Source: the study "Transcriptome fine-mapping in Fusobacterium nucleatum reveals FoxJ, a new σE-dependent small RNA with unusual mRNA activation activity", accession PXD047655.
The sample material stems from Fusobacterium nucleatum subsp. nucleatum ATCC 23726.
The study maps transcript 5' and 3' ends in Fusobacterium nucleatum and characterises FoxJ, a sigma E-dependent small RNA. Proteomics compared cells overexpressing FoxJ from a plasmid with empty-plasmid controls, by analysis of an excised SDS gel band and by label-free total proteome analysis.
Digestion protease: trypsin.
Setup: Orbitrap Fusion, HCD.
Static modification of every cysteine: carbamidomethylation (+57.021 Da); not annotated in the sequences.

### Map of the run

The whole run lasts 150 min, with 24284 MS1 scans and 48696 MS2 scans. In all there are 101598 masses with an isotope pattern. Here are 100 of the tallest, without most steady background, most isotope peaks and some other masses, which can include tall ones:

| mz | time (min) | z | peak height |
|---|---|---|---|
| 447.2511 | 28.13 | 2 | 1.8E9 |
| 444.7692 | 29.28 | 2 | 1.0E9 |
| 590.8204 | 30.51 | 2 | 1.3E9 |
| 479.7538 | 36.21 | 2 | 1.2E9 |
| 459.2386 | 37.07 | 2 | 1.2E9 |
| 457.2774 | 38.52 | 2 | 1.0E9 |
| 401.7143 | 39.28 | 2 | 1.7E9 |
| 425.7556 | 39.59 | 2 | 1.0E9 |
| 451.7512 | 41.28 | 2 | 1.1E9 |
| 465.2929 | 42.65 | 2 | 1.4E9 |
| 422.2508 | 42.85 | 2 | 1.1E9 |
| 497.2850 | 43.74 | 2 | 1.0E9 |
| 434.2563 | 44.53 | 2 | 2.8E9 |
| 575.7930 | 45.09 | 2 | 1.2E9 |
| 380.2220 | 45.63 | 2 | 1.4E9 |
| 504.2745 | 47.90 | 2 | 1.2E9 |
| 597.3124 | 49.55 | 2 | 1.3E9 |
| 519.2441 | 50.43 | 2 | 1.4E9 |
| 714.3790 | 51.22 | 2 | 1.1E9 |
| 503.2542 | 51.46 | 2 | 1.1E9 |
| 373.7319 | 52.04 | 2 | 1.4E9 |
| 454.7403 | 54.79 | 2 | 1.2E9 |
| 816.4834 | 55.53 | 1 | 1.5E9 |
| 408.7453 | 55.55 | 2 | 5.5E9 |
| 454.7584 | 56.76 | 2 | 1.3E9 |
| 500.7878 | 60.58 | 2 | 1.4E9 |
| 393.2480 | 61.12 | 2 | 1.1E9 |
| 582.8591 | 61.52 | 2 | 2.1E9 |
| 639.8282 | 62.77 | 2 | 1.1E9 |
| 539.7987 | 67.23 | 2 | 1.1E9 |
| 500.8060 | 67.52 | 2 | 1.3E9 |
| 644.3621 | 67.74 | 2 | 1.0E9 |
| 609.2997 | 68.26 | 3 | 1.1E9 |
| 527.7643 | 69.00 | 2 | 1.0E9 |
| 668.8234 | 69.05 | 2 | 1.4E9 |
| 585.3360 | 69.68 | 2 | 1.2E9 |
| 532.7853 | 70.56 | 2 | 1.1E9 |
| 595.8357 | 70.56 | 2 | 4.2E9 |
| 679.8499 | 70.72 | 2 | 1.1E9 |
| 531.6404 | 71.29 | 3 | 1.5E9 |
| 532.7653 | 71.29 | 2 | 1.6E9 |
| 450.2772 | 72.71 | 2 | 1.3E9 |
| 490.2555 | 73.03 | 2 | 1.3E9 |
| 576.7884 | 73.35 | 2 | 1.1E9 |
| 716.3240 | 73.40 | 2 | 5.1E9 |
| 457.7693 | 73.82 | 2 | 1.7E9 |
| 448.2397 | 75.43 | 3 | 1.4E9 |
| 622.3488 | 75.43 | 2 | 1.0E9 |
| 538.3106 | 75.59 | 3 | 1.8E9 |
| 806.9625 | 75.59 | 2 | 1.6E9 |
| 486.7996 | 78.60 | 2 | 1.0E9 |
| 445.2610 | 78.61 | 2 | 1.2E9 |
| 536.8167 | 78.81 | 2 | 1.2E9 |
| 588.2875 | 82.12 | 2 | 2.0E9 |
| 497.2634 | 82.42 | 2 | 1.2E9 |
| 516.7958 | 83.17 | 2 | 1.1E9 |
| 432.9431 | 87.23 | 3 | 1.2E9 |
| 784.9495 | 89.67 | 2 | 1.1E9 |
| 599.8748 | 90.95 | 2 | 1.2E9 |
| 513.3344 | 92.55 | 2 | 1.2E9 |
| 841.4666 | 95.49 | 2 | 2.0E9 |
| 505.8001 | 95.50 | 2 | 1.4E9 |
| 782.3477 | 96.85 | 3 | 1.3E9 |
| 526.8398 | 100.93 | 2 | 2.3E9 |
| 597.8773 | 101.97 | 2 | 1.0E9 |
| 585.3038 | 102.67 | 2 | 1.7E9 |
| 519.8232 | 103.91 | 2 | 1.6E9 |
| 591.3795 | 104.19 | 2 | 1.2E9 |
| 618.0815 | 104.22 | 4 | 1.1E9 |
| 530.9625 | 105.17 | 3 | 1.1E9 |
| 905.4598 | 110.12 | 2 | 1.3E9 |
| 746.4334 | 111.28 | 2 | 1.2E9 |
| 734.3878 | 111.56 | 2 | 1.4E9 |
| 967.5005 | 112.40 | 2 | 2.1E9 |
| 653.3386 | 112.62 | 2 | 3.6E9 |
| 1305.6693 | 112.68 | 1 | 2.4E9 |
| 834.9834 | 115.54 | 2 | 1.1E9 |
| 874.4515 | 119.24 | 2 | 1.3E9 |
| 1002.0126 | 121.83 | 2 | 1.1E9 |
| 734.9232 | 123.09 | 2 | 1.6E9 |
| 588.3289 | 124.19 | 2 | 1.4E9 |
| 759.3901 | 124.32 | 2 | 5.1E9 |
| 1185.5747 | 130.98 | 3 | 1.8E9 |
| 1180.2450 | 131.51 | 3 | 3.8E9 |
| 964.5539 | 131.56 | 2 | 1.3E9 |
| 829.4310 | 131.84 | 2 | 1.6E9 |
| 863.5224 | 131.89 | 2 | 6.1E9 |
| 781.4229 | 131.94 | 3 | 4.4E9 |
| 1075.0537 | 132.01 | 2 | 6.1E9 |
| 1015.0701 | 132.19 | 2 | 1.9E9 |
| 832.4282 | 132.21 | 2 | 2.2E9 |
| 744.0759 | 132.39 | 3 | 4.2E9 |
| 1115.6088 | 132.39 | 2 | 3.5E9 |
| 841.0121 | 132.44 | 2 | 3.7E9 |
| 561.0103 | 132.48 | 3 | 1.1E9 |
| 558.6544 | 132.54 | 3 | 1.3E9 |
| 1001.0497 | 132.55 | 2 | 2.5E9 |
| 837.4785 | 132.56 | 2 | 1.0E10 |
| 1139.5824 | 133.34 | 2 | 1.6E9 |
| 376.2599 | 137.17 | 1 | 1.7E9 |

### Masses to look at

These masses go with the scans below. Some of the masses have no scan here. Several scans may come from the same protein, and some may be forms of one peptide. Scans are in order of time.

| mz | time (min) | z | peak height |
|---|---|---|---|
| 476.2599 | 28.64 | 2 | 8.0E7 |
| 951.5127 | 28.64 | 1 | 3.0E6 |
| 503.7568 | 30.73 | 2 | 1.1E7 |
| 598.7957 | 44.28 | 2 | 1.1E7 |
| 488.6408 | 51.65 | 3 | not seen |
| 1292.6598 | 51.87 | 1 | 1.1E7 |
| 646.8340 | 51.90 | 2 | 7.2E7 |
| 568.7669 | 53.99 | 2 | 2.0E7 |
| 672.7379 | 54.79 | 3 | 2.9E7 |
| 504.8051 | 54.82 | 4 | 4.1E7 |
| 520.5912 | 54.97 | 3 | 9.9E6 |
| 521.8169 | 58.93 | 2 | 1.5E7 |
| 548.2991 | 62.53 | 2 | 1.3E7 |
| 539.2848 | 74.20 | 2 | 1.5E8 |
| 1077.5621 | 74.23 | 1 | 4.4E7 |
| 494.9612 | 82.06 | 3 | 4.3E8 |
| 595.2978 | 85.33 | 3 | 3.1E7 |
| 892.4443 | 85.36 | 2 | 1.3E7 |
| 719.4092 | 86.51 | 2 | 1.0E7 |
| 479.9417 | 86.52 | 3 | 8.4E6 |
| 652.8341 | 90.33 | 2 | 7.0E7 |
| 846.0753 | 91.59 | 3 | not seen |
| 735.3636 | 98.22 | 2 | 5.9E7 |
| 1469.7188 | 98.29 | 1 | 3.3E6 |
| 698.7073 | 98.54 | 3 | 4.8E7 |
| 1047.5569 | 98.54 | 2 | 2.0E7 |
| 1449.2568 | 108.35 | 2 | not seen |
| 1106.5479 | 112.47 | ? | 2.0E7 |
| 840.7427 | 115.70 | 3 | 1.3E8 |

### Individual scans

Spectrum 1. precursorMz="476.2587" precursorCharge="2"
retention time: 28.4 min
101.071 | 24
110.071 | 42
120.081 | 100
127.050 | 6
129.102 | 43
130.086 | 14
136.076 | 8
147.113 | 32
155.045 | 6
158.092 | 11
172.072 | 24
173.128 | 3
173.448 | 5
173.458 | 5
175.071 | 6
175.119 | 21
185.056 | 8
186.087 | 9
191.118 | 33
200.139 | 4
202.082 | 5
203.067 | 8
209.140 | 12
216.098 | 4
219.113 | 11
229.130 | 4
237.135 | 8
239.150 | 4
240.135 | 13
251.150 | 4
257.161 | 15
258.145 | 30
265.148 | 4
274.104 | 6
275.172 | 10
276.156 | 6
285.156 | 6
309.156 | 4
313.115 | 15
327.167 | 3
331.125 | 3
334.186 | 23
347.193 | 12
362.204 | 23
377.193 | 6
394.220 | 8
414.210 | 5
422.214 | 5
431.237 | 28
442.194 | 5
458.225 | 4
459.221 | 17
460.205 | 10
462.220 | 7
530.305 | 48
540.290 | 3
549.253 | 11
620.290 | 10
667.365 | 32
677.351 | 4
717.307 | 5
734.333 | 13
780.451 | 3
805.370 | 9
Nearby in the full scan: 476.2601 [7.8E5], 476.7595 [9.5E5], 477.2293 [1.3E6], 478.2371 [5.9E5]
Best candidate: GNIHVNAAR
Confidence in the match: 99%
Protein: Autotransporter beta-domain protein (HMPREF0397_1283, D5RDJ8)
Peak identities:
175.119 y1
431.237 y4
530.305 y5
667.365 y6
334.186 y6^2
780.451 y7
172.072 b2
285.156 b3
422.214 b4
158.092 y1-NH3
229.130 y2-NH3
414.210 y4-NH3
155.045 b2-NH3
257.161 a3
394.220 a4
110.071 imm H
Probably co-isolated: FANASDAEK (2+, m/z 476.72): y1 147.113, b2 219.113, y2 276.156, y3 347.193, y4 462.220, y5 549.253, y6 620.290, y7 734.333, y8 805.370

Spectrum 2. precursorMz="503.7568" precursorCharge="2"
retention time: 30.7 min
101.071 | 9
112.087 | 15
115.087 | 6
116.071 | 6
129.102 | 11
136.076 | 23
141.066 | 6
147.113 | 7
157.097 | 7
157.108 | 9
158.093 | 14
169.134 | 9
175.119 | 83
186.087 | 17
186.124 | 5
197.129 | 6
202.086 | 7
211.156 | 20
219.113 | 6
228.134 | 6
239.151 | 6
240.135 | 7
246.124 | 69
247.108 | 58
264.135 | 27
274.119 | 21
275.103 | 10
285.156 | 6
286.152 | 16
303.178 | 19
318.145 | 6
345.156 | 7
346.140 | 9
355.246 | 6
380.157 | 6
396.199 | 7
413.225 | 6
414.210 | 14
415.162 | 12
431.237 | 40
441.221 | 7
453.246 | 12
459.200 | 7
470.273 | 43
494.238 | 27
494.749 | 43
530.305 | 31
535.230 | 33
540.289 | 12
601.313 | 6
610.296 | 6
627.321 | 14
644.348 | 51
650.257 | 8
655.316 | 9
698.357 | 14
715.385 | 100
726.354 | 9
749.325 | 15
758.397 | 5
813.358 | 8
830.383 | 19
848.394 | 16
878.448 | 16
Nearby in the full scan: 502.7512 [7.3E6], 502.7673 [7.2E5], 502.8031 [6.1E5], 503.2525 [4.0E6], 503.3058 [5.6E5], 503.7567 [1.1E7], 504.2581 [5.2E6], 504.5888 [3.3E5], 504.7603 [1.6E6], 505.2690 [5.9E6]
Best candidate: QYANVQQR
Confidence in the match: 99%
Protein: Autotransporter beta-domain protein (HMPREF0397_1283, D5RDJ8)
Peak identities:
175.119 y1
303.178 y2
431.237 y3
530.305 y4
644.348 y5
715.385 y6
878.448 y7
157.108 y1-H2O
158.093 y1-NH3
286.152 y2-NH3
413.225 y3-H2O
414.210 y3-NH3
627.321 y5-NH3
698.357 y6-NH3
274.119 b2-H2O
275.103 b2-NH3
345.156 b3-H2O
346.140 b3-NH3
459.200 b4-H2O
101.071 a1
264.135 a2
494.749 precursor-H2O^2
186.087 AN internal
228.134 VQ internal
285.156 ANV internal
112.087 imm R-NH3
136.076 imm Y
Probably co-isolated: RVVDMNDR (2+, m/z 502.75): b3 355.246, b4 470.273, y4 535.230, b5 601.313, y5 650.257, y6 749.325, b7 830.383, y7 848.394

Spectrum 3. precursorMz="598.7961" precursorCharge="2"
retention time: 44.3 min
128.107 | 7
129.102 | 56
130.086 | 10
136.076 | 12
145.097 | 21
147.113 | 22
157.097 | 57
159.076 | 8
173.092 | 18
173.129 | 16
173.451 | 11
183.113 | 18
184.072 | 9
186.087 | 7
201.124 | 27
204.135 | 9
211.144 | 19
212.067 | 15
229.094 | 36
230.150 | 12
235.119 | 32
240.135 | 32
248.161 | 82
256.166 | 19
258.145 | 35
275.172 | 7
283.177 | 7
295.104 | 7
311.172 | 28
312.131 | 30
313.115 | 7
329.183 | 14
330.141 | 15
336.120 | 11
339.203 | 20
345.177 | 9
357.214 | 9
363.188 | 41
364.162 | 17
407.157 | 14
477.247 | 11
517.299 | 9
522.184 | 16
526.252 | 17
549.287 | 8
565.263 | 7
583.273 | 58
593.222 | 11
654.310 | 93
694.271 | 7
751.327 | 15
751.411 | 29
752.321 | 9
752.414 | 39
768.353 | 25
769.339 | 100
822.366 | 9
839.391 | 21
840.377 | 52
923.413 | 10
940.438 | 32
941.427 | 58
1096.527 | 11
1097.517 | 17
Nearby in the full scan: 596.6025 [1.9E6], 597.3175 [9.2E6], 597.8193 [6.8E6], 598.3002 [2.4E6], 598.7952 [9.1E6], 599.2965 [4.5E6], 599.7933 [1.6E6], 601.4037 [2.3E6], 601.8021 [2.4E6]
Best candidate: VGVTAN(+0.98)AGYDTK
Confidence in the match: 95%
Protein: Autotransporter beta-domain protein (HMPREF0397_1283, D5RDJ8)
Peak identities:
147.113 y1
248.161 y2
363.188 y3
526.252 y4
583.273 y5
654.310 y6
769.339 y7
840.377 y8
941.427 y9
1097.517 y11
157.097 b2
256.166 b3
357.214 b4
130.086 y1-NH3
230.150 y2-H2O
345.177 y3-H2O
565.263 y5-H2O
751.327 y7-H2O
822.366 y8-H2O
923.413 y9-H2O
339.203 b4-H2O
129.102 a2
145.097 TA-CO internal
173.092 TA internal
173.129 VT-CO internal
183.113 VT-H2O internal
201.124 VT internal
240.135 GVT-H2O internal
258.145 GVT internal
329.183 GVTA internal
336.120 GYD internal
407.157 N(+0.98)AGY internal
136.076 imm Y

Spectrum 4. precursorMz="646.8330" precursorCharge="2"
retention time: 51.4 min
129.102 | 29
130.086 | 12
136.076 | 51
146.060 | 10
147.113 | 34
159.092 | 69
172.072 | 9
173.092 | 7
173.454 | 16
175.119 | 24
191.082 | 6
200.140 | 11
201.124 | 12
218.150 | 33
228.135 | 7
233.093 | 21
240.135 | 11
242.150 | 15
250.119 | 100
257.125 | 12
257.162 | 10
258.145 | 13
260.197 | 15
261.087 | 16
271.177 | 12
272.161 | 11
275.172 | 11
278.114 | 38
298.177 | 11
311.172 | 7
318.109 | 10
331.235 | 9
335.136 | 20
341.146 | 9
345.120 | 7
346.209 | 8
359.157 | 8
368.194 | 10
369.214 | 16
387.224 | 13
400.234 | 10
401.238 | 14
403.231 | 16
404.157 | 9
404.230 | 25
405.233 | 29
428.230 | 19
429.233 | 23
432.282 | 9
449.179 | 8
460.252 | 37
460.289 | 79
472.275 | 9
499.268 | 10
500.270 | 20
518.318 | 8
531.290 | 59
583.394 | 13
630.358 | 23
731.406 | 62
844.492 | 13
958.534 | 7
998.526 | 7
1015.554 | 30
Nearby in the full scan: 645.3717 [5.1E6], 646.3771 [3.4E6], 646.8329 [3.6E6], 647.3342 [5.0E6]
Best candidate: NYGNITVAGGAQK
Confidence in the match: 99%
Protein: Autotransporter beta-domain protein (HMPREF0397_1283, D5RDJ8)
Peak identities:
147.113 y1
275.172 y2
346.209 y3
403.231 y4
460.252 y5
531.290 y6
630.358 y7
731.406 y8
844.492 y9
958.534 y10
1015.554 y11
278.114 b2
335.136 b3
449.179 b4
129.102 y1-H2O
130.086 y1-NH3
257.162 y2-H2O
258.145 y2-NH3
998.526 y11-NH3
261.087 b2-NH3
318.109 b3-NH3
250.119 a2
172.072 GN internal
200.140 NI-CO internal
201.124 TV internal
228.135 NI internal
257.125 GAQ internal
272.161 TVA internal
136.076 imm Y

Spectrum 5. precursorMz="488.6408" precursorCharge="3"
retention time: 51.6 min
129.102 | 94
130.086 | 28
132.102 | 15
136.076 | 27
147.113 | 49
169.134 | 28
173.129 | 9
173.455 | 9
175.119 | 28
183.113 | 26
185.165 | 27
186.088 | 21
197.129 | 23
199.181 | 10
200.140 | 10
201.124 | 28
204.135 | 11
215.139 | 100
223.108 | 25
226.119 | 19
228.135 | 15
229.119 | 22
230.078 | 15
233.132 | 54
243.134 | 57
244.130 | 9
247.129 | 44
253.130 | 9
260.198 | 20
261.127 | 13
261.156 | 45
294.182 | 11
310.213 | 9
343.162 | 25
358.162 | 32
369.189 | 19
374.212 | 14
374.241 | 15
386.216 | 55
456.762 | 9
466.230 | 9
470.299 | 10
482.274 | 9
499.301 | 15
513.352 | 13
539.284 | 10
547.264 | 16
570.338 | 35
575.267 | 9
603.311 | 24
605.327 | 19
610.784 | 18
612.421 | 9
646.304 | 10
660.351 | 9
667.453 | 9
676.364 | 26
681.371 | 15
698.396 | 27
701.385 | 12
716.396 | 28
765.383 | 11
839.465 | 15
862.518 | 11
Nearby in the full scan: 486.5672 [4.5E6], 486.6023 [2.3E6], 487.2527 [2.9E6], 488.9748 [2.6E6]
Best candidate: VKKPTIVQAIPNR
Confidence in the match: 90%
Protein: Autotransporter beta-domain protein (HMPREF0397_1283, D5RDJ8)
Peak identities:
175.119 y1
386.216 y3
499.301 y4
570.338 y5
698.396 y6
667.453 b6
369.189 y3-NH3
482.274 y4-NH3
681.371 y6-NH3

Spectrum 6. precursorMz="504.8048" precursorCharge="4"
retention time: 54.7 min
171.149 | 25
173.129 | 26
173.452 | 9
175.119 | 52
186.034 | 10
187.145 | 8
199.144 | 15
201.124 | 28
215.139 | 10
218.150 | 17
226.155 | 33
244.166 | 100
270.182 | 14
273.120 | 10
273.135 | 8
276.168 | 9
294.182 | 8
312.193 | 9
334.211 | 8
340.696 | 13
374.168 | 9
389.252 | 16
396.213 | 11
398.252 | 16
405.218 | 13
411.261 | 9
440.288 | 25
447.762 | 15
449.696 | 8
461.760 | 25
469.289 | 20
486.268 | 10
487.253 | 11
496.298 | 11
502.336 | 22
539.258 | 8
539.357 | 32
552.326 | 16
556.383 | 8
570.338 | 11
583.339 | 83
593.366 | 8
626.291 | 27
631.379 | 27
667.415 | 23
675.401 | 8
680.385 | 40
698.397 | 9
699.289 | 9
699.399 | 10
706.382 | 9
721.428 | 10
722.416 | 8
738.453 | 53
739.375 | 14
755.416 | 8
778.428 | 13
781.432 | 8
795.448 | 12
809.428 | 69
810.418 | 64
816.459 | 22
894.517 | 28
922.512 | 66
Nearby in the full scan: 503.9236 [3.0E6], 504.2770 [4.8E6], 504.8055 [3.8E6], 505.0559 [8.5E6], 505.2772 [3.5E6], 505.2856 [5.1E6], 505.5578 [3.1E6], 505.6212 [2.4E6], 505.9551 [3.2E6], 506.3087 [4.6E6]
Best candidate: KPTIVQAIPNRKPSEIPK
Confidence in the match: 90%
Protein: Autotransporter beta-domain protein (HMPREF0397_1283, D5RDJ8)
Peak identities:
244.166 y2
583.339 y10^2
675.401 y12^2
226.155 b2
440.288 b4
539.357 b5
270.182 b5^2
667.415 b6
334.211 b6^2
738.453 b7
721.428 b7-NH3
294.182 PTI-H2O internal
312.193 PTI internal
411.261 PTIV internal
469.289 RKPS internal
496.298 PNRK internal
680.385 PNRKPS internal

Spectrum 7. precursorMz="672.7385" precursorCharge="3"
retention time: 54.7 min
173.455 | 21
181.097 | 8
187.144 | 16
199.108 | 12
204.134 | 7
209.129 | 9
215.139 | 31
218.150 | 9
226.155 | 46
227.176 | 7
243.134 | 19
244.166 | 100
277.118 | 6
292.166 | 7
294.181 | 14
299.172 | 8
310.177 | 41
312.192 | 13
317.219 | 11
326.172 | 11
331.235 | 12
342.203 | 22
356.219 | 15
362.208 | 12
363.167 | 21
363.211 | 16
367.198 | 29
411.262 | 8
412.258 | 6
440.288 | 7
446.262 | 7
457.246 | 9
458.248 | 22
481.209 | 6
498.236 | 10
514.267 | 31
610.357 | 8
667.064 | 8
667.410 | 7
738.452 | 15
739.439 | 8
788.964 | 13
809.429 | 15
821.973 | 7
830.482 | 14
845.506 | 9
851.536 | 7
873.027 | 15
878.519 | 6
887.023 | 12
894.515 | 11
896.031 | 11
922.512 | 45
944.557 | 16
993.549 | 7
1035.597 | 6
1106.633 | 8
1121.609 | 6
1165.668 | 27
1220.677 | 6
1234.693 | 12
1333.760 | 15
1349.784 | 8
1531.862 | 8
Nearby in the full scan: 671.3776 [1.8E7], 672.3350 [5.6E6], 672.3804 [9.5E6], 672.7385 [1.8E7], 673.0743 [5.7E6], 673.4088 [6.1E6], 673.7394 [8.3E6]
Same neutral mass as scan 6, in a different charge state and at about the same time. The peaks in common include scan 6's b2, b4, b6, b7 and y2.
Best candidate: KPTIVQAIPNRKPSEIPK
Confidence in the match: 99%
Protein: Autotransporter beta-domain protein (HMPREF0397_1283, D5RDJ8)
Peak identities:
244.166 y2
1165.668 y10
1349.784 y12
788.964 y14^2
845.506 y15^2
896.031 y16^2
944.557 y17^2
226.155 b2
440.288 b4
667.410 b6
738.452 b7
851.536 b8
830.482 b15^2
887.023 b16^2
209.129 b2-NH3
310.177 b3-NH3
821.973 b15-NH3^2
878.519 b16-NH3^2
667.064 precursor-NH3^3
294.181 PTI-H2O internal
299.172 VQA internal
312.192 PTI internal
411.262 PTIV internal
412.258 IVQA internal
610.357 PTIVQA internal

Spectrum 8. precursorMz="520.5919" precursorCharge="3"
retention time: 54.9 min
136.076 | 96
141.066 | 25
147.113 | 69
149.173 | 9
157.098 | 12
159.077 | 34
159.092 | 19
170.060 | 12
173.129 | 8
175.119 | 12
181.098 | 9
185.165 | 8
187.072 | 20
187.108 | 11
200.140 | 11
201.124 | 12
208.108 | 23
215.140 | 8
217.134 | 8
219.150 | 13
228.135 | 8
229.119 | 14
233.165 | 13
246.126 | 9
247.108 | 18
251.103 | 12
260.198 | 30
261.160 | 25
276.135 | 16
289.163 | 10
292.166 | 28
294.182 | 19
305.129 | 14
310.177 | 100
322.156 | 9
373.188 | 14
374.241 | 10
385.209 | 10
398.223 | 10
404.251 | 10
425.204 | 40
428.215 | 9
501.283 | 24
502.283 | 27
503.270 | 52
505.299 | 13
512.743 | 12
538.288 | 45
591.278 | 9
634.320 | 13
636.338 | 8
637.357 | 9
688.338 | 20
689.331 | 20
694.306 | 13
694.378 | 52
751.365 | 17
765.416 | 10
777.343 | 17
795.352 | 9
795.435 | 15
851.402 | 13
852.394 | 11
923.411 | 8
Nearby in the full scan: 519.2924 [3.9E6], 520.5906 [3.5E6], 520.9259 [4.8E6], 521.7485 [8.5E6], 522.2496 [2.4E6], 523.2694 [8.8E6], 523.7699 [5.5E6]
Best candidate: GEYKTDTAGVIDYK
Confidence in the match: 50%
Lower-ranked matches: GEYKTDTAGVLDYK (prob. 50%)
Mass alone cannot separate the I and L versions.
Protein: Autotransporter beta-domain protein (HMPREF0397_1283, D5RDJ8)
Peak identities, taking the likeliest candidate:
147.113 y1
310.177 y2
425.204 y3
538.288 y4
637.357 y5
694.378 y6
765.416 y7
187.072 b2
694.306 b6
795.352 b7
923.411 b9
292.166 y2-H2O
777.343 b7-H2O
159.077 a2
157.098 GV internal
201.124 ID-CO internal
228.135 AGV internal
229.119 ID internal
385.209 GVID internal
136.076 imm Y

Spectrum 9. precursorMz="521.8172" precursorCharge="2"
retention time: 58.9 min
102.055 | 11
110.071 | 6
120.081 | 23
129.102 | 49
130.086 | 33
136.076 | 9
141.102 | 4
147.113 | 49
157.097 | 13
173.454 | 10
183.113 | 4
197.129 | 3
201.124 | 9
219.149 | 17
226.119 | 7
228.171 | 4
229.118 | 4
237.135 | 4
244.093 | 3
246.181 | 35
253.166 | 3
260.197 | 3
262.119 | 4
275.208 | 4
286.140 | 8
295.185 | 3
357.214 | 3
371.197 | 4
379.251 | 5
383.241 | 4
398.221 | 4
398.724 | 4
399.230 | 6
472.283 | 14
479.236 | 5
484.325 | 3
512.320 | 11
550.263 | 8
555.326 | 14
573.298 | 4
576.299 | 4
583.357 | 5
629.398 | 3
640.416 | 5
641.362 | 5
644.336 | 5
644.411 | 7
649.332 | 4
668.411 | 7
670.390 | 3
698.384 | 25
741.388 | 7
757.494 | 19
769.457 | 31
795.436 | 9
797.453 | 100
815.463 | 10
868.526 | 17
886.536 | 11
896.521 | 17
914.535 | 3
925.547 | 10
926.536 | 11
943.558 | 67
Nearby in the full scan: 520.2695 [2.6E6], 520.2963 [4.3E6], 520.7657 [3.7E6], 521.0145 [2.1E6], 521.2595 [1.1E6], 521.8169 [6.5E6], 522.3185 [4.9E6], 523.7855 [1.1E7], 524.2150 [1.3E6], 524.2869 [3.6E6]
Best candidate: VGEIRLEVK
Confidence in the match: 99%
Protein: Autotransporter beta-domain protein (HMPREF0397_1283, D5RDJ8)
Peak identities:
147.113 y1
246.181 y2
644.411 y5
757.494 y6
379.251 y6^2
886.536 y7
943.558 y8
472.283 y8^2
157.097 b2
286.140 b3
555.326 b5
668.411 b6
797.453 b7
896.521 b8
130.086 y1-NH3
228.171 y2-H2O
357.214 y3-H2O
868.526 y7-H2O
925.547 y8-H2O
926.536 y8-NH3
129.102 a2
640.416 a6
769.457 a7
201.124 EV-CO internal
229.118 EV internal
512.320 EIRL internal
102.055 imm E

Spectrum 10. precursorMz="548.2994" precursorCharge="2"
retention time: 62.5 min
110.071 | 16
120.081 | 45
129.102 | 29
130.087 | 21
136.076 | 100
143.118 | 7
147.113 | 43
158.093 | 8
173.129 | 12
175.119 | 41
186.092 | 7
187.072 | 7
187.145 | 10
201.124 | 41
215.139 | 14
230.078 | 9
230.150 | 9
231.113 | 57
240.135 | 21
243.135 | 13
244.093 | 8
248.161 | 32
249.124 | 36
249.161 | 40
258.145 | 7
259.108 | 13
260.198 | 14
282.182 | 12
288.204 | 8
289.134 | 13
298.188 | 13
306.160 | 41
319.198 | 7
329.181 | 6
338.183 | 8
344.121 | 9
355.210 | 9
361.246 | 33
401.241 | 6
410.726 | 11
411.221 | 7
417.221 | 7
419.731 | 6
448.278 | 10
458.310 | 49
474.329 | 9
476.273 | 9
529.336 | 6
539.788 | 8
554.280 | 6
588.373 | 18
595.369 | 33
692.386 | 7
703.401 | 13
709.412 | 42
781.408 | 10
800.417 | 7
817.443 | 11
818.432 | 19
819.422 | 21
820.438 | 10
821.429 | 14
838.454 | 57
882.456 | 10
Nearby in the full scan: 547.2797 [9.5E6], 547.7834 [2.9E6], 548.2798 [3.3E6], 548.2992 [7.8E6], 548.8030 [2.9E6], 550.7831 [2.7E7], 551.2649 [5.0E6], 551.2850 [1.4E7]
Best candidate: GSIENHGLIR
Confidence in the match: 99%
Protein: Autotransporter beta-domain protein (HMPREF0397_1283, D5RDJ8)
Peak identities:
175.119 y1
288.204 y2
458.310 y4
595.369 y5
298.188 y5^2
709.412 y6
355.210 y6^2
838.454 y7
419.731 y7^2
476.273 y8^2
258.145 b3
158.093 y1-NH3
692.386 y6-NH3
820.438 y7-H2O
821.429 y7-NH3
410.726 y7-H2O^2
411.221 y7-NH3^2
240.135 b3-H2O
230.150 a3
539.788 precursor-NH3^2
110.071 imm H

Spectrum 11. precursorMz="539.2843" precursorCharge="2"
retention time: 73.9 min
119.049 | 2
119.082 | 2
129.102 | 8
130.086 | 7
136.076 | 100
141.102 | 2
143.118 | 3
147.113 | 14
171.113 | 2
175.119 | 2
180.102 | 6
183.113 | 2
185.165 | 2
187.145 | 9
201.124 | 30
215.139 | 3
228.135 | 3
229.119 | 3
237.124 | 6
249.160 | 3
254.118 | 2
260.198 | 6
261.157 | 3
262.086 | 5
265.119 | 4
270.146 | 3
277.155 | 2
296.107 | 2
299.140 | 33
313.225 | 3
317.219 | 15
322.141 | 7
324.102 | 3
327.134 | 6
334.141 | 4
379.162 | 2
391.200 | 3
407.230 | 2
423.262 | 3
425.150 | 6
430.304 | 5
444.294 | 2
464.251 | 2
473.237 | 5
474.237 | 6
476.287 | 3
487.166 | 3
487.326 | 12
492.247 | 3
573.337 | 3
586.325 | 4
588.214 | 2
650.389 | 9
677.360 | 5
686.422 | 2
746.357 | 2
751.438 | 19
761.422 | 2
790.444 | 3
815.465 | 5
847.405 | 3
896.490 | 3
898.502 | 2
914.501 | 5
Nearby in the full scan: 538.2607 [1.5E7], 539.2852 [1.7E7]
Best candidate: YYTYGIGIK
Confidence in the match: 99%
Protein: Autotransporter beta-domain protein (HMPREF0397_1283, D5RDJ8)
Peak identities:
147.113 y1
260.198 y2
317.219 y3
430.304 y4
487.326 y5
650.389 y6
751.438 y7
914.501 y8
327.134 b2
129.102 y1-H2O
130.086 y1-NH3
896.490 y8-H2O
299.140 a2
143.118 GI-CO internal
171.113 GI internal
228.135 GIG internal
237.124 YT-CO internal
265.119 YT internal
322.141 TYG internal
391.200 YGIG internal
136.076 imm Y

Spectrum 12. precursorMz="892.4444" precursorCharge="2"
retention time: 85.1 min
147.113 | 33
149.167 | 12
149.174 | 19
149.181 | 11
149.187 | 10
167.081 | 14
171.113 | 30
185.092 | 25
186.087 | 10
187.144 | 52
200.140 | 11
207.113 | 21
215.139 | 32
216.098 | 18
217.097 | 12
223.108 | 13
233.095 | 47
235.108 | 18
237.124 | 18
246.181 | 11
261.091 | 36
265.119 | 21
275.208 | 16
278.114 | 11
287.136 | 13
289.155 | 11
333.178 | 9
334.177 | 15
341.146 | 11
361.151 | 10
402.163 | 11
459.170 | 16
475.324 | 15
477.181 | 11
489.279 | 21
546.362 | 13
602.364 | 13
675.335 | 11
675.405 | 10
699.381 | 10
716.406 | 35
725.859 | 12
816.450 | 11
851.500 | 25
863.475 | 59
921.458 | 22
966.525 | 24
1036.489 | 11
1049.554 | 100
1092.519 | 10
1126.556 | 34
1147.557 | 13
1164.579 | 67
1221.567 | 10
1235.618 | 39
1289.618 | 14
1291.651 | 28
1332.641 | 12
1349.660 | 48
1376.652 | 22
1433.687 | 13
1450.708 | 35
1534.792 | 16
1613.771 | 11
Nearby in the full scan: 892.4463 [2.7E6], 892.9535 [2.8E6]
Best candidate: VAYTNADWFNIRGEK
Confidence in the match: 99%
Protein: Autotransporter beta-domain protein (HMPREF0397_1283, D5RDJ8)
Peak identities:
147.113 y1
333.178 y3
489.279 y4
602.364 y5
716.406 y6
863.475 y7
1049.554 y8
1164.579 y9
1235.618 y10
1349.660 y11
675.335 y11^2
1450.708 y12
725.859 y12^2
1613.771 y13
171.113 b2
334.177 b3
699.381 y6-NH3
1147.557 y9-NH3
1332.641 y11-NH3
1433.687 b12-H2O
186.087 NA internal
207.113 AY-CO internal
216.098 TN internal
235.108 AY internal
237.124 YT-CO internal
265.119 YT internal
287.136 TNA internal
402.163 TNAD internal

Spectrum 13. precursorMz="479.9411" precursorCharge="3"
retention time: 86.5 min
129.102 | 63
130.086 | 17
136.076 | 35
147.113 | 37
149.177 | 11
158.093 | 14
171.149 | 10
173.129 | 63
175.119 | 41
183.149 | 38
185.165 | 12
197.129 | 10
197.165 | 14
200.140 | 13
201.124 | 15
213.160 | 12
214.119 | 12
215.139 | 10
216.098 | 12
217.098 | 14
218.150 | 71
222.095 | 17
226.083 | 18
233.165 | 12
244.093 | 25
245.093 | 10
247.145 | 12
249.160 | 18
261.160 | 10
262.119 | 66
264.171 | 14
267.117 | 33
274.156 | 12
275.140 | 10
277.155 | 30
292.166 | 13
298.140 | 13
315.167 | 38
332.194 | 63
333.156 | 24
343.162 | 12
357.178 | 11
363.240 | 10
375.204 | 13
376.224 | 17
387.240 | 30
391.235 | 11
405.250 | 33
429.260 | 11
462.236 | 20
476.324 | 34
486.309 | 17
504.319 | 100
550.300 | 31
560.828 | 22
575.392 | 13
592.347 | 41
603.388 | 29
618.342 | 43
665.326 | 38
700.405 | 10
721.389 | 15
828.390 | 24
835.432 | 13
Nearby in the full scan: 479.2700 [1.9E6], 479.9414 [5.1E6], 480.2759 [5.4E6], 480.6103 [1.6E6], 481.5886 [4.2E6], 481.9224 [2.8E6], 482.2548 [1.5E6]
Best candidate: KYLVVNEIFNAK
Confidence in the match: 99%
Protein: Autotransporter beta-domain protein (HMPREF0397_1283, D5RDJ8)
Peak identities:
147.113 y1
218.150 y2
332.194 y3
592.347 y5
721.389 y6
835.432 y7
292.166 b2
405.250 b3
504.319 b4
603.388 b5
129.102 y1-H2O
130.086 y1-NH3
200.140 y2-H2O
201.124 y2-NH3
315.167 y3-NH3
462.236 y4-NH3
274.156 b2-H2O
275.140 b2-NH3
387.240 b3-H2O
486.309 b4-H2O
700.405 b6-NH3
264.171 a2
476.324 a4
575.392 a5
185.165 LV-CO internal
213.160 LV internal
214.119 VN internal
216.098 NE-CO internal
226.083 NE-H2O internal
233.165 IF-CO internal
244.093 NE internal
249.160 YL-CO internal
261.160 IF internal
262.119 FN internal
277.155 YL internal
333.156 FNA internal
343.162 VNE internal
357.178 NEI internal
375.204 IFN internal
376.224 YLV internal
136.076 imm Y

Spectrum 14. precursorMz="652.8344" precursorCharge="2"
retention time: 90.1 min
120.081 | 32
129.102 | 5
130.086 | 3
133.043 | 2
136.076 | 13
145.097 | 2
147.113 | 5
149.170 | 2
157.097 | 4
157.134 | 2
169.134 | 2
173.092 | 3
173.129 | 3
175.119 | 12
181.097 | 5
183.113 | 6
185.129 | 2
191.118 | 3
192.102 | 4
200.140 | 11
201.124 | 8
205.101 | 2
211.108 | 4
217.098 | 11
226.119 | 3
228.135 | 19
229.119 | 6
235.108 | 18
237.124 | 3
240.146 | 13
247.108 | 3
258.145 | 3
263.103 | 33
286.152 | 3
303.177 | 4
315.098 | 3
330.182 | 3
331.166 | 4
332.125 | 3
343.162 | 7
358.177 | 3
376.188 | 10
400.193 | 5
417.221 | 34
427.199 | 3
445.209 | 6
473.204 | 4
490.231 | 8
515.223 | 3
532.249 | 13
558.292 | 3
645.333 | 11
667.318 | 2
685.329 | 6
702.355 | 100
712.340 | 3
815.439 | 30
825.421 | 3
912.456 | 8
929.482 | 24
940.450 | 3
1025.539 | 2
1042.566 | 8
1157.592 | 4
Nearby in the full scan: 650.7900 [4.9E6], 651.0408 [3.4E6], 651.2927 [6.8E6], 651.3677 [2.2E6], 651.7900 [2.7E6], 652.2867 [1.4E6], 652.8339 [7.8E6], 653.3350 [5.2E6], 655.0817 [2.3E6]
Best candidate: FDLNIGLDNQR
Confidence in the match: 40%
Lower-ranked matches: FDLNLGLDNQR (prob. 40%); FDLNIGIDNQR (prob. 15%)
Mass alone cannot separate the I and L versions.
Protein: Autotransporter beta-domain protein (HMPREF0397_1283, D5RDJ8)
Peak identities, taking the likeliest candidate:
175.119 y1
303.177 y2
417.221 y3
532.249 y4
645.333 y5
702.355 y6
815.439 y7
929.482 y8
1042.566 y9
1157.592 y10
263.103 b2
376.188 b3
490.231 b4
286.152 y2-NH3
400.193 y3-NH3
515.223 y4-NH3
685.329 y6-NH3
912.456 y8-NH3
1025.539 y9-NH3
358.177 b3-H2O
473.204 b4-NH3
235.108 a2
200.140 LN-CO internal
201.124 DL-CO internal
228.135 LN internal
229.119 DL internal
343.162 DLN internal
120.081 imm F

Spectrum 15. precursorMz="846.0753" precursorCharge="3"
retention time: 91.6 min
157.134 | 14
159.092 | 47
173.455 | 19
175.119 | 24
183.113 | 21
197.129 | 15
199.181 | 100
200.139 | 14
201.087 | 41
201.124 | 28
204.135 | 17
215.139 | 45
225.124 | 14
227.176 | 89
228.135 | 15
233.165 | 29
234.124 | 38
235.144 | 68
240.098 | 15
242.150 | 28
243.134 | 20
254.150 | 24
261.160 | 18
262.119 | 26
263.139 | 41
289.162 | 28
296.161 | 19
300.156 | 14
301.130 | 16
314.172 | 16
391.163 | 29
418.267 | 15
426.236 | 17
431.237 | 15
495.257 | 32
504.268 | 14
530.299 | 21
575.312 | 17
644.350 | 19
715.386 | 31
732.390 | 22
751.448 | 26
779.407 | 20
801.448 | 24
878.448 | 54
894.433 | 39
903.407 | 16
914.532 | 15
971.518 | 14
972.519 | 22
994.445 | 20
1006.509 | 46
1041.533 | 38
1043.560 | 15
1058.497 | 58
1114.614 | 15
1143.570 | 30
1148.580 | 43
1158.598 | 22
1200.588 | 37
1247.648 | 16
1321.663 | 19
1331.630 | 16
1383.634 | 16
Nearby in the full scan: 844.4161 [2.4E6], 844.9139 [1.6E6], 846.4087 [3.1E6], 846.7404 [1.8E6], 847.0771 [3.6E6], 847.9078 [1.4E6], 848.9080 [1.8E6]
Compared with scan 2, the neutral mass is about 1529.71 Da heavier. Recurring here: that scan's y1, y3, y5, y6 and y7.
Best candidate: ILLQQAFDEM(+15.99)MGHQYANVQQR
Confidence in the match: 95%
Lower-ranked matches: ILLQQAFDEMM(+15.99)GHQYANVQQR (prob. 5%)
The fragments leave the site open.
Protein: Autotransporter beta-domain protein (HMPREF0397_1283, D5RDJ8)
Peak identities, taking the likeliest candidate:
175.119 y1
431.237 y3
644.350 y5
715.386 y6
878.448 y7
1006.509 y8
1143.570 y9
1200.588 y10
1331.630 y11
227.176 b2
1041.533 b9-NH3
199.181 a2

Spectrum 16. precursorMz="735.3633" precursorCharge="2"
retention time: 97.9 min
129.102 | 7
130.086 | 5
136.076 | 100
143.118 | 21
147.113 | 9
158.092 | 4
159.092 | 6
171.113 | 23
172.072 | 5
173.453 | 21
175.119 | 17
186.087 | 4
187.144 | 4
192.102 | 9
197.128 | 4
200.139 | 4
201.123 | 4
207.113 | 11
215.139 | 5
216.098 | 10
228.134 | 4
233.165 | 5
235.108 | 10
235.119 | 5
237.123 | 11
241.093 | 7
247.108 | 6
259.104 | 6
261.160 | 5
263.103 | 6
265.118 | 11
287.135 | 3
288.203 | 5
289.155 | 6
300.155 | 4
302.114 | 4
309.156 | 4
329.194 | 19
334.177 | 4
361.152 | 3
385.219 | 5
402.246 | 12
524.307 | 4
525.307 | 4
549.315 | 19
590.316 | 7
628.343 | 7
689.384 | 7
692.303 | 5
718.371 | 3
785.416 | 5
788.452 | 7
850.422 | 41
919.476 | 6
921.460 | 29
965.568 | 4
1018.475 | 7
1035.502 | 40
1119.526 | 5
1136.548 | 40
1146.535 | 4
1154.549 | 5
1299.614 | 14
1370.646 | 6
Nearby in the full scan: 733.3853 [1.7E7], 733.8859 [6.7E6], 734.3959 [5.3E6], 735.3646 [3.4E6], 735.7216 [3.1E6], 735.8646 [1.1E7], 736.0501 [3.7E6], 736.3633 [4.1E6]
Compared with scan 12, this peptide measures about 314.16 Da lighter. Recurring here: scan 12's b2 and b3. Shifted by that mass: scan 12's y4 to 175.119 (y1 here), y5 to 288.203 (y2 here), y6 to 402.246 (y3 here), y7 to 549.315 (y4 here), y9 to 850.422 (y6 here).
Best candidate: VAYTNADWFNIR
Confidence in the match: 99%
Protein: Autotransporter beta-domain protein (HMPREF0397_1283, D5RDJ8)
Peak identities:
175.119 y1
288.203 y2
402.246 y3
549.315 y4
850.422 y6
921.460 y7
1035.502 y8
1136.548 y9
1299.614 y10
1370.646 y11
171.113 b2
334.177 b3
158.092 y1-NH3
385.219 y3-NH3
718.371 y5-NH3
1018.475 y8-NH3
1119.526 y9-NH3
143.118 a2
186.087 NA internal
200.139 NI-CO internal
207.113 AY-CO internal
216.098 TN internal
228.134 NI internal
235.108 AY internal
237.123 YT-CO internal
247.108 YT-H2O internal
265.118 YT internal
287.135 TNA internal
302.114 DW internal
136.076 imm Y
159.092 imm W

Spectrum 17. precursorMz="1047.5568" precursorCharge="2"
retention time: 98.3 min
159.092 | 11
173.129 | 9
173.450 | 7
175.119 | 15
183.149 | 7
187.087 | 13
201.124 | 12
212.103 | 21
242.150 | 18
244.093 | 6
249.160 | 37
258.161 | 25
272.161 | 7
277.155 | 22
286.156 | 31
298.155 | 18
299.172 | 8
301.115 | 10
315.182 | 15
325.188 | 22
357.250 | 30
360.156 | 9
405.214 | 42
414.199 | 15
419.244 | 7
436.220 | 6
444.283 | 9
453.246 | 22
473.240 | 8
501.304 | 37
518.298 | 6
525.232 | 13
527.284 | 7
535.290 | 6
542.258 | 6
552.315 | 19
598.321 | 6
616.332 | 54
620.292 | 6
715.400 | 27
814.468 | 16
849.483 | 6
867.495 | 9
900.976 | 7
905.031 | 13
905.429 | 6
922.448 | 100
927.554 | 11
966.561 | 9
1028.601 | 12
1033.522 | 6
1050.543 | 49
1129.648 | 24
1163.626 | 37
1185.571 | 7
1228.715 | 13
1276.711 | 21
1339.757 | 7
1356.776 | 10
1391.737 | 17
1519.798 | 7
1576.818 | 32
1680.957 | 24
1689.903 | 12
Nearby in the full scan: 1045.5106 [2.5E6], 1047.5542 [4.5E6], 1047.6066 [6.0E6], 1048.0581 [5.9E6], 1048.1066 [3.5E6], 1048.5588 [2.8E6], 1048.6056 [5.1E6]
Best candidate: YIQLGQDIIKPYNEMIR
Confidence in the match: 99%
Protein: Autotransporter beta-domain protein (HMPREF0397_1283, D5RDJ8)
Peak identities:
175.119 y1
419.244 y3
922.448 y7
1050.543 y8
1163.626 y9
1276.711 y10
1391.737 y11
1519.798 y12
1576.818 y13
1689.903 y14
277.155 b2
405.214 b3
518.298 b4
905.429 y7-NH3
1033.522 y8-NH3
900.976 y15-NH3^2
249.160 a2
299.172 QLG internal
301.115 GQD internal
414.199 LGQD internal

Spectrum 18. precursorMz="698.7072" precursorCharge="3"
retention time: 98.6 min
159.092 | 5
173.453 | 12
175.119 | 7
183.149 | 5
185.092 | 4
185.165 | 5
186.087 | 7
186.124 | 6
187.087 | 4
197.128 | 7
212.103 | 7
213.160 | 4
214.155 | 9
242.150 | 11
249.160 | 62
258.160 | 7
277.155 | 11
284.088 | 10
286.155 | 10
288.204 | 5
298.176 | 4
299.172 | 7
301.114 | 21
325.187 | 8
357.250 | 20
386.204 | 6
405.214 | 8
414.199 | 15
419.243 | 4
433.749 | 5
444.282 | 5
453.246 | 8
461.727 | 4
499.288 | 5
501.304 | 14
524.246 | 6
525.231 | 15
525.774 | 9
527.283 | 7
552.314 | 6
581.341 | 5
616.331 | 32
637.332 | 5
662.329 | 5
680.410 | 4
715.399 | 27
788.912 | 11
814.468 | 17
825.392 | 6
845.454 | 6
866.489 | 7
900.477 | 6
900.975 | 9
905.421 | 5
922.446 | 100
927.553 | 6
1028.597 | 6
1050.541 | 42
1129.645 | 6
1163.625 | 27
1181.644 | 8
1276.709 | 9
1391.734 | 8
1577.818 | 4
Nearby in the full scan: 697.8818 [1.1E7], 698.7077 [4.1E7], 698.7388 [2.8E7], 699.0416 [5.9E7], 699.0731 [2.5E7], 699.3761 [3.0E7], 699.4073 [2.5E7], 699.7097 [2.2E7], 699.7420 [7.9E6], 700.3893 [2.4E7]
Same neutral mass as scan 17, at another charge and at about the same time. Shared peaks include that scan's b3, y1, y3, y7, y8, y9, y10 and y11.
Best candidate: YIQLGQDIIKPYNEMIR
Confidence in the match: 99%
Protein: Autotransporter beta-domain protein (HMPREF0397_1283, D5RDJ8)
Peak identities:
175.119 y1
288.204 y2
419.243 y3
662.329 y5
825.392 y6
922.446 y7
461.727 y7^2
1050.541 y8
525.774 y8^2
1163.625 y9
1276.709 y10
1391.734 y11
788.912 y13^2
845.454 y14^2
277.155 b2
405.214 b3
905.421 y7-NH3
900.477 y15-H2O^2
900.975 y15-NH3^2
249.160 a2
186.087 GQ internal
214.155 IQ-CO internal
242.150 IQ internal
299.172 QLG internal
301.114 GQD internal
414.199 LGQD internal

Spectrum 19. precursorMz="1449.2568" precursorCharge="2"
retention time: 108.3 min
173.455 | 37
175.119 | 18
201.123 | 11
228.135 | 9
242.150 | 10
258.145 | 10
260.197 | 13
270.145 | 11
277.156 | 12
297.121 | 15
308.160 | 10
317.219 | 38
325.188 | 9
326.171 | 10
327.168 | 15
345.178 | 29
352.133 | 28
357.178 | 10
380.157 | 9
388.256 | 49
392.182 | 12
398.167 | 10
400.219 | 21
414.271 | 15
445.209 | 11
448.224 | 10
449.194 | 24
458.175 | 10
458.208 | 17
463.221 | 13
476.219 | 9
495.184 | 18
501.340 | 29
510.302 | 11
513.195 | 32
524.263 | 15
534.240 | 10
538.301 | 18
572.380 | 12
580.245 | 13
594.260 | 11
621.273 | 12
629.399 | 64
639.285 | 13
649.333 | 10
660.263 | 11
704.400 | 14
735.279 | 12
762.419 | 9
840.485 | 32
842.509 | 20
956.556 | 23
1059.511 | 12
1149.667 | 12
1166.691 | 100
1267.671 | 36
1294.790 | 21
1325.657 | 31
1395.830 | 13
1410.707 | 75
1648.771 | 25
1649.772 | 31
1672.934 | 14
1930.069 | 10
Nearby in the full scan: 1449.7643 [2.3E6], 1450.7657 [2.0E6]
Best candidate: SSIGMYLDTSGINYTKPINNVGALAGLK
Confidence in the match: 98%
Protein: Autotransporter beta-domain protein (HMPREF0397_1283, D5RDJ8)
Peak identities:
260.197 y2
317.219 y3
388.256 y4
501.340 y5
572.380 y6
629.399 y7
842.509 y9
956.556 y10
1166.691 y12
1294.790 y13
1395.830 y14
1672.934 y16
1930.069 y19
345.178 b4
476.219 b5
639.285 b6
1149.667 y12-NH3
270.145 b3-H2O
327.168 b4-H2O
458.208 b5-H2O
621.273 b6-H2O
448.224 a5
201.123 SI internal
228.135 IN internal
242.150 GAL internal
258.145 SIG internal
277.156 YL internal
325.188 PIN internal
352.133 GMY internal
392.182 YLD internal
538.301 PINNV internal

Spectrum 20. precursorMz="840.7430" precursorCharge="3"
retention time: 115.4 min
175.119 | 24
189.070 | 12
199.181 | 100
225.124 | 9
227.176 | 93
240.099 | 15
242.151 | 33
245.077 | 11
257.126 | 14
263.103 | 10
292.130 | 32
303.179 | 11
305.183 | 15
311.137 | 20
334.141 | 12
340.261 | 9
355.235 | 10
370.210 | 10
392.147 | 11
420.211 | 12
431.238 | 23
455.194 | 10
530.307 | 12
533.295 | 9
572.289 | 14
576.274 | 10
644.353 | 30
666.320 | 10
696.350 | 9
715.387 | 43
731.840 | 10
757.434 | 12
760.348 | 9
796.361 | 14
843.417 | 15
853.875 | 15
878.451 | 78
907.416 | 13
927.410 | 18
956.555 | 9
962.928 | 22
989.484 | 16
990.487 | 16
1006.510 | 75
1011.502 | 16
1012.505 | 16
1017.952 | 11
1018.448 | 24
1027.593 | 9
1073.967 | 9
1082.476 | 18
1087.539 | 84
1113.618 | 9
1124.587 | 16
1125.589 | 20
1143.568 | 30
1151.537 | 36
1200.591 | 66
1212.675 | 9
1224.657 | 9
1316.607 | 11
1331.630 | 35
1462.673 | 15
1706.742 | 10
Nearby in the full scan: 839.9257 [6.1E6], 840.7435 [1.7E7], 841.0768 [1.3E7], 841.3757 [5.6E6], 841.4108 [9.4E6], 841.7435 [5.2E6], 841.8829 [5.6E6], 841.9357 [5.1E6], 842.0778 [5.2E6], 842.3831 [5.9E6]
Relative to scan 15, the neutral mass is about 16.00 Da lighter. Shared peaks include that scan's y3, y5, y6, y7, y8, y9, y10 and y11.
Best candidate: ILLQQAFDEMMGHQYANVQQR
Confidence in the match: 99%
Protein: Autotransporter beta-domain protein (HMPREF0397_1283, D5RDJ8)
Peak identities:
175.119 y1
303.179 y2
431.238 y3
530.307 y4
644.353 y5
715.387 y6
878.451 y7
1006.510 y8
1143.568 y9
572.289 y9^2
1200.591 y10
1331.630 y11
666.320 y11^2
1462.673 y12
731.840 y12^2
796.361 y13^2
1706.742 y14
853.875 y14^2
927.410 y15^2
962.928 y16^2
227.176 b2
340.261 b3
989.484 y8-NH3
1017.952 y17-H2O^2
1018.448 y17-NH3^2
1082.476 y18-NH3^2
199.181 a2
189.070 MG internal
242.151 LQ internal
245.077 DE internal
257.126 QQ internal
263.103 FD internal
292.130 QY internal
334.141 AFD internal
355.235 LLQ internal
370.210 LQQ internal
392.147 FDE internal
990.487 y8-NH3 13C

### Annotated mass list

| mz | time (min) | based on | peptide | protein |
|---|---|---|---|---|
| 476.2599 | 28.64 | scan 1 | GNIHVNAAR | Autotransporter beta-domain protein (D5RDJ8) |
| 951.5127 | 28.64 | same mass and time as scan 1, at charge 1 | GNIHVNAAR | Autotransporter beta-domain protein (D5RDJ8) |
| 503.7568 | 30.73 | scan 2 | QYANVQQR | Autotransporter beta-domain protein (D5RDJ8) |
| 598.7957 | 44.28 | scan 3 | VGVTAN(+0.98)AGYDTK | Autotransporter beta-domain protein (D5RDJ8) |
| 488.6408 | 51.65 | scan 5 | VKKPTIVQAIPNR | Autotransporter beta-domain protein (D5RDJ8) |
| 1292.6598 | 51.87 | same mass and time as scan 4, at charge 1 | NYGNITVAGGAQK | Autotransporter beta-domain protein (D5RDJ8) |
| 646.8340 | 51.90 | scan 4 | NYGNITVAGGAQK | Autotransporter beta-domain protein (D5RDJ8) |
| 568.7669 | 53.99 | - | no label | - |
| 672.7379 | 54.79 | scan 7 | KPTIVQAIPNRKPSEIPK | Autotransporter beta-domain protein (D5RDJ8) |
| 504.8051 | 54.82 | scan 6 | KPTIVQAIPNRKPSEIPK | Autotransporter beta-domain protein (D5RDJ8) |
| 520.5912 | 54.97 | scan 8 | GEYKTDTAGVIDYK (I or L uncertain) | Autotransporter beta-domain protein (D5RDJ8) |
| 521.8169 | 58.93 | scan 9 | VGEIRLEVK | Autotransporter beta-domain protein (D5RDJ8) |
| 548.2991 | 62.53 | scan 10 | GSIENHGLIR | Autotransporter beta-domain protein (D5RDJ8) |
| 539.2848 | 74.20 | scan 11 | YYTYGIGIK | Autotransporter beta-domain protein (D5RDJ8) |
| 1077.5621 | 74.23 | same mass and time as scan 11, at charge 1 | YYTYGIGIK | Autotransporter beta-domain protein (D5RDJ8) |
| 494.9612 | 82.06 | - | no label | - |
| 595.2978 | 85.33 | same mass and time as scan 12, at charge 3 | VAYTNADWFNIRGEK | Autotransporter beta-domain protein (D5RDJ8) |
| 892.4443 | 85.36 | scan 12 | VAYTNADWFNIRGEK | Autotransporter beta-domain protein (D5RDJ8) |
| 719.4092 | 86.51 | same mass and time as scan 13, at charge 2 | KYLVVNEIFNAK | Autotransporter beta-domain protein (D5RDJ8) |
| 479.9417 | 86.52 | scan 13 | KYLVVNEIFNAK | Autotransporter beta-domain protein (D5RDJ8) |
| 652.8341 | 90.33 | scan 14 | FDLNIGLDNQR (I or L uncertain) | Autotransporter beta-domain protein (D5RDJ8) |
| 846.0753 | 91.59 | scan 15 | ILLQQAFDEM(+15.99)MGHQYANVQQR (site uncertain) | Autotransporter beta-domain protein (D5RDJ8) |
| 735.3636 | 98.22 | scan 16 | VAYTNADWFNIR | Autotransporter beta-domain protein (D5RDJ8) |
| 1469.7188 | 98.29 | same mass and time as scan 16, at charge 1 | VAYTNADWFNIR | Autotransporter beta-domain protein (D5RDJ8) |
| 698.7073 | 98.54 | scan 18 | YIQLGQDIIKPYNEMIR | Autotransporter beta-domain protein (D5RDJ8) |
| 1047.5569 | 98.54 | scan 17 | YIQLGQDIIKPYNEMIR | Autotransporter beta-domain protein (D5RDJ8) |
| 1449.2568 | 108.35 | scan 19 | SSIGMYLDTSGINYTKPINNVGALAGLK | Autotransporter beta-domain protein (D5RDJ8) |
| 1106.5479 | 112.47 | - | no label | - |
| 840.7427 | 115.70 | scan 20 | ILLQQAFDEMMGHQYANVQQR | Autotransporter beta-domain protein (D5RDJ8) |

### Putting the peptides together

- Scans 1, 2, 3, 4, 5, 6, 7, 8, 9, 10, 11, 12, 13, 14, 15, 16, 17, 18, 19 and 20: 17 peptides of Autotransporter beta-domain protein (HMPREF0397_1283, D5RDJ8). These scans cover residues 1717-1726, 1802-1810, 1823-1835, 1875-1922, 1940-1956, 2043-2063, 2099-2112, 2193-2204, 2207-2215, 2250-2258, 2309-2323 and 2332-2354 of its 2368 residues.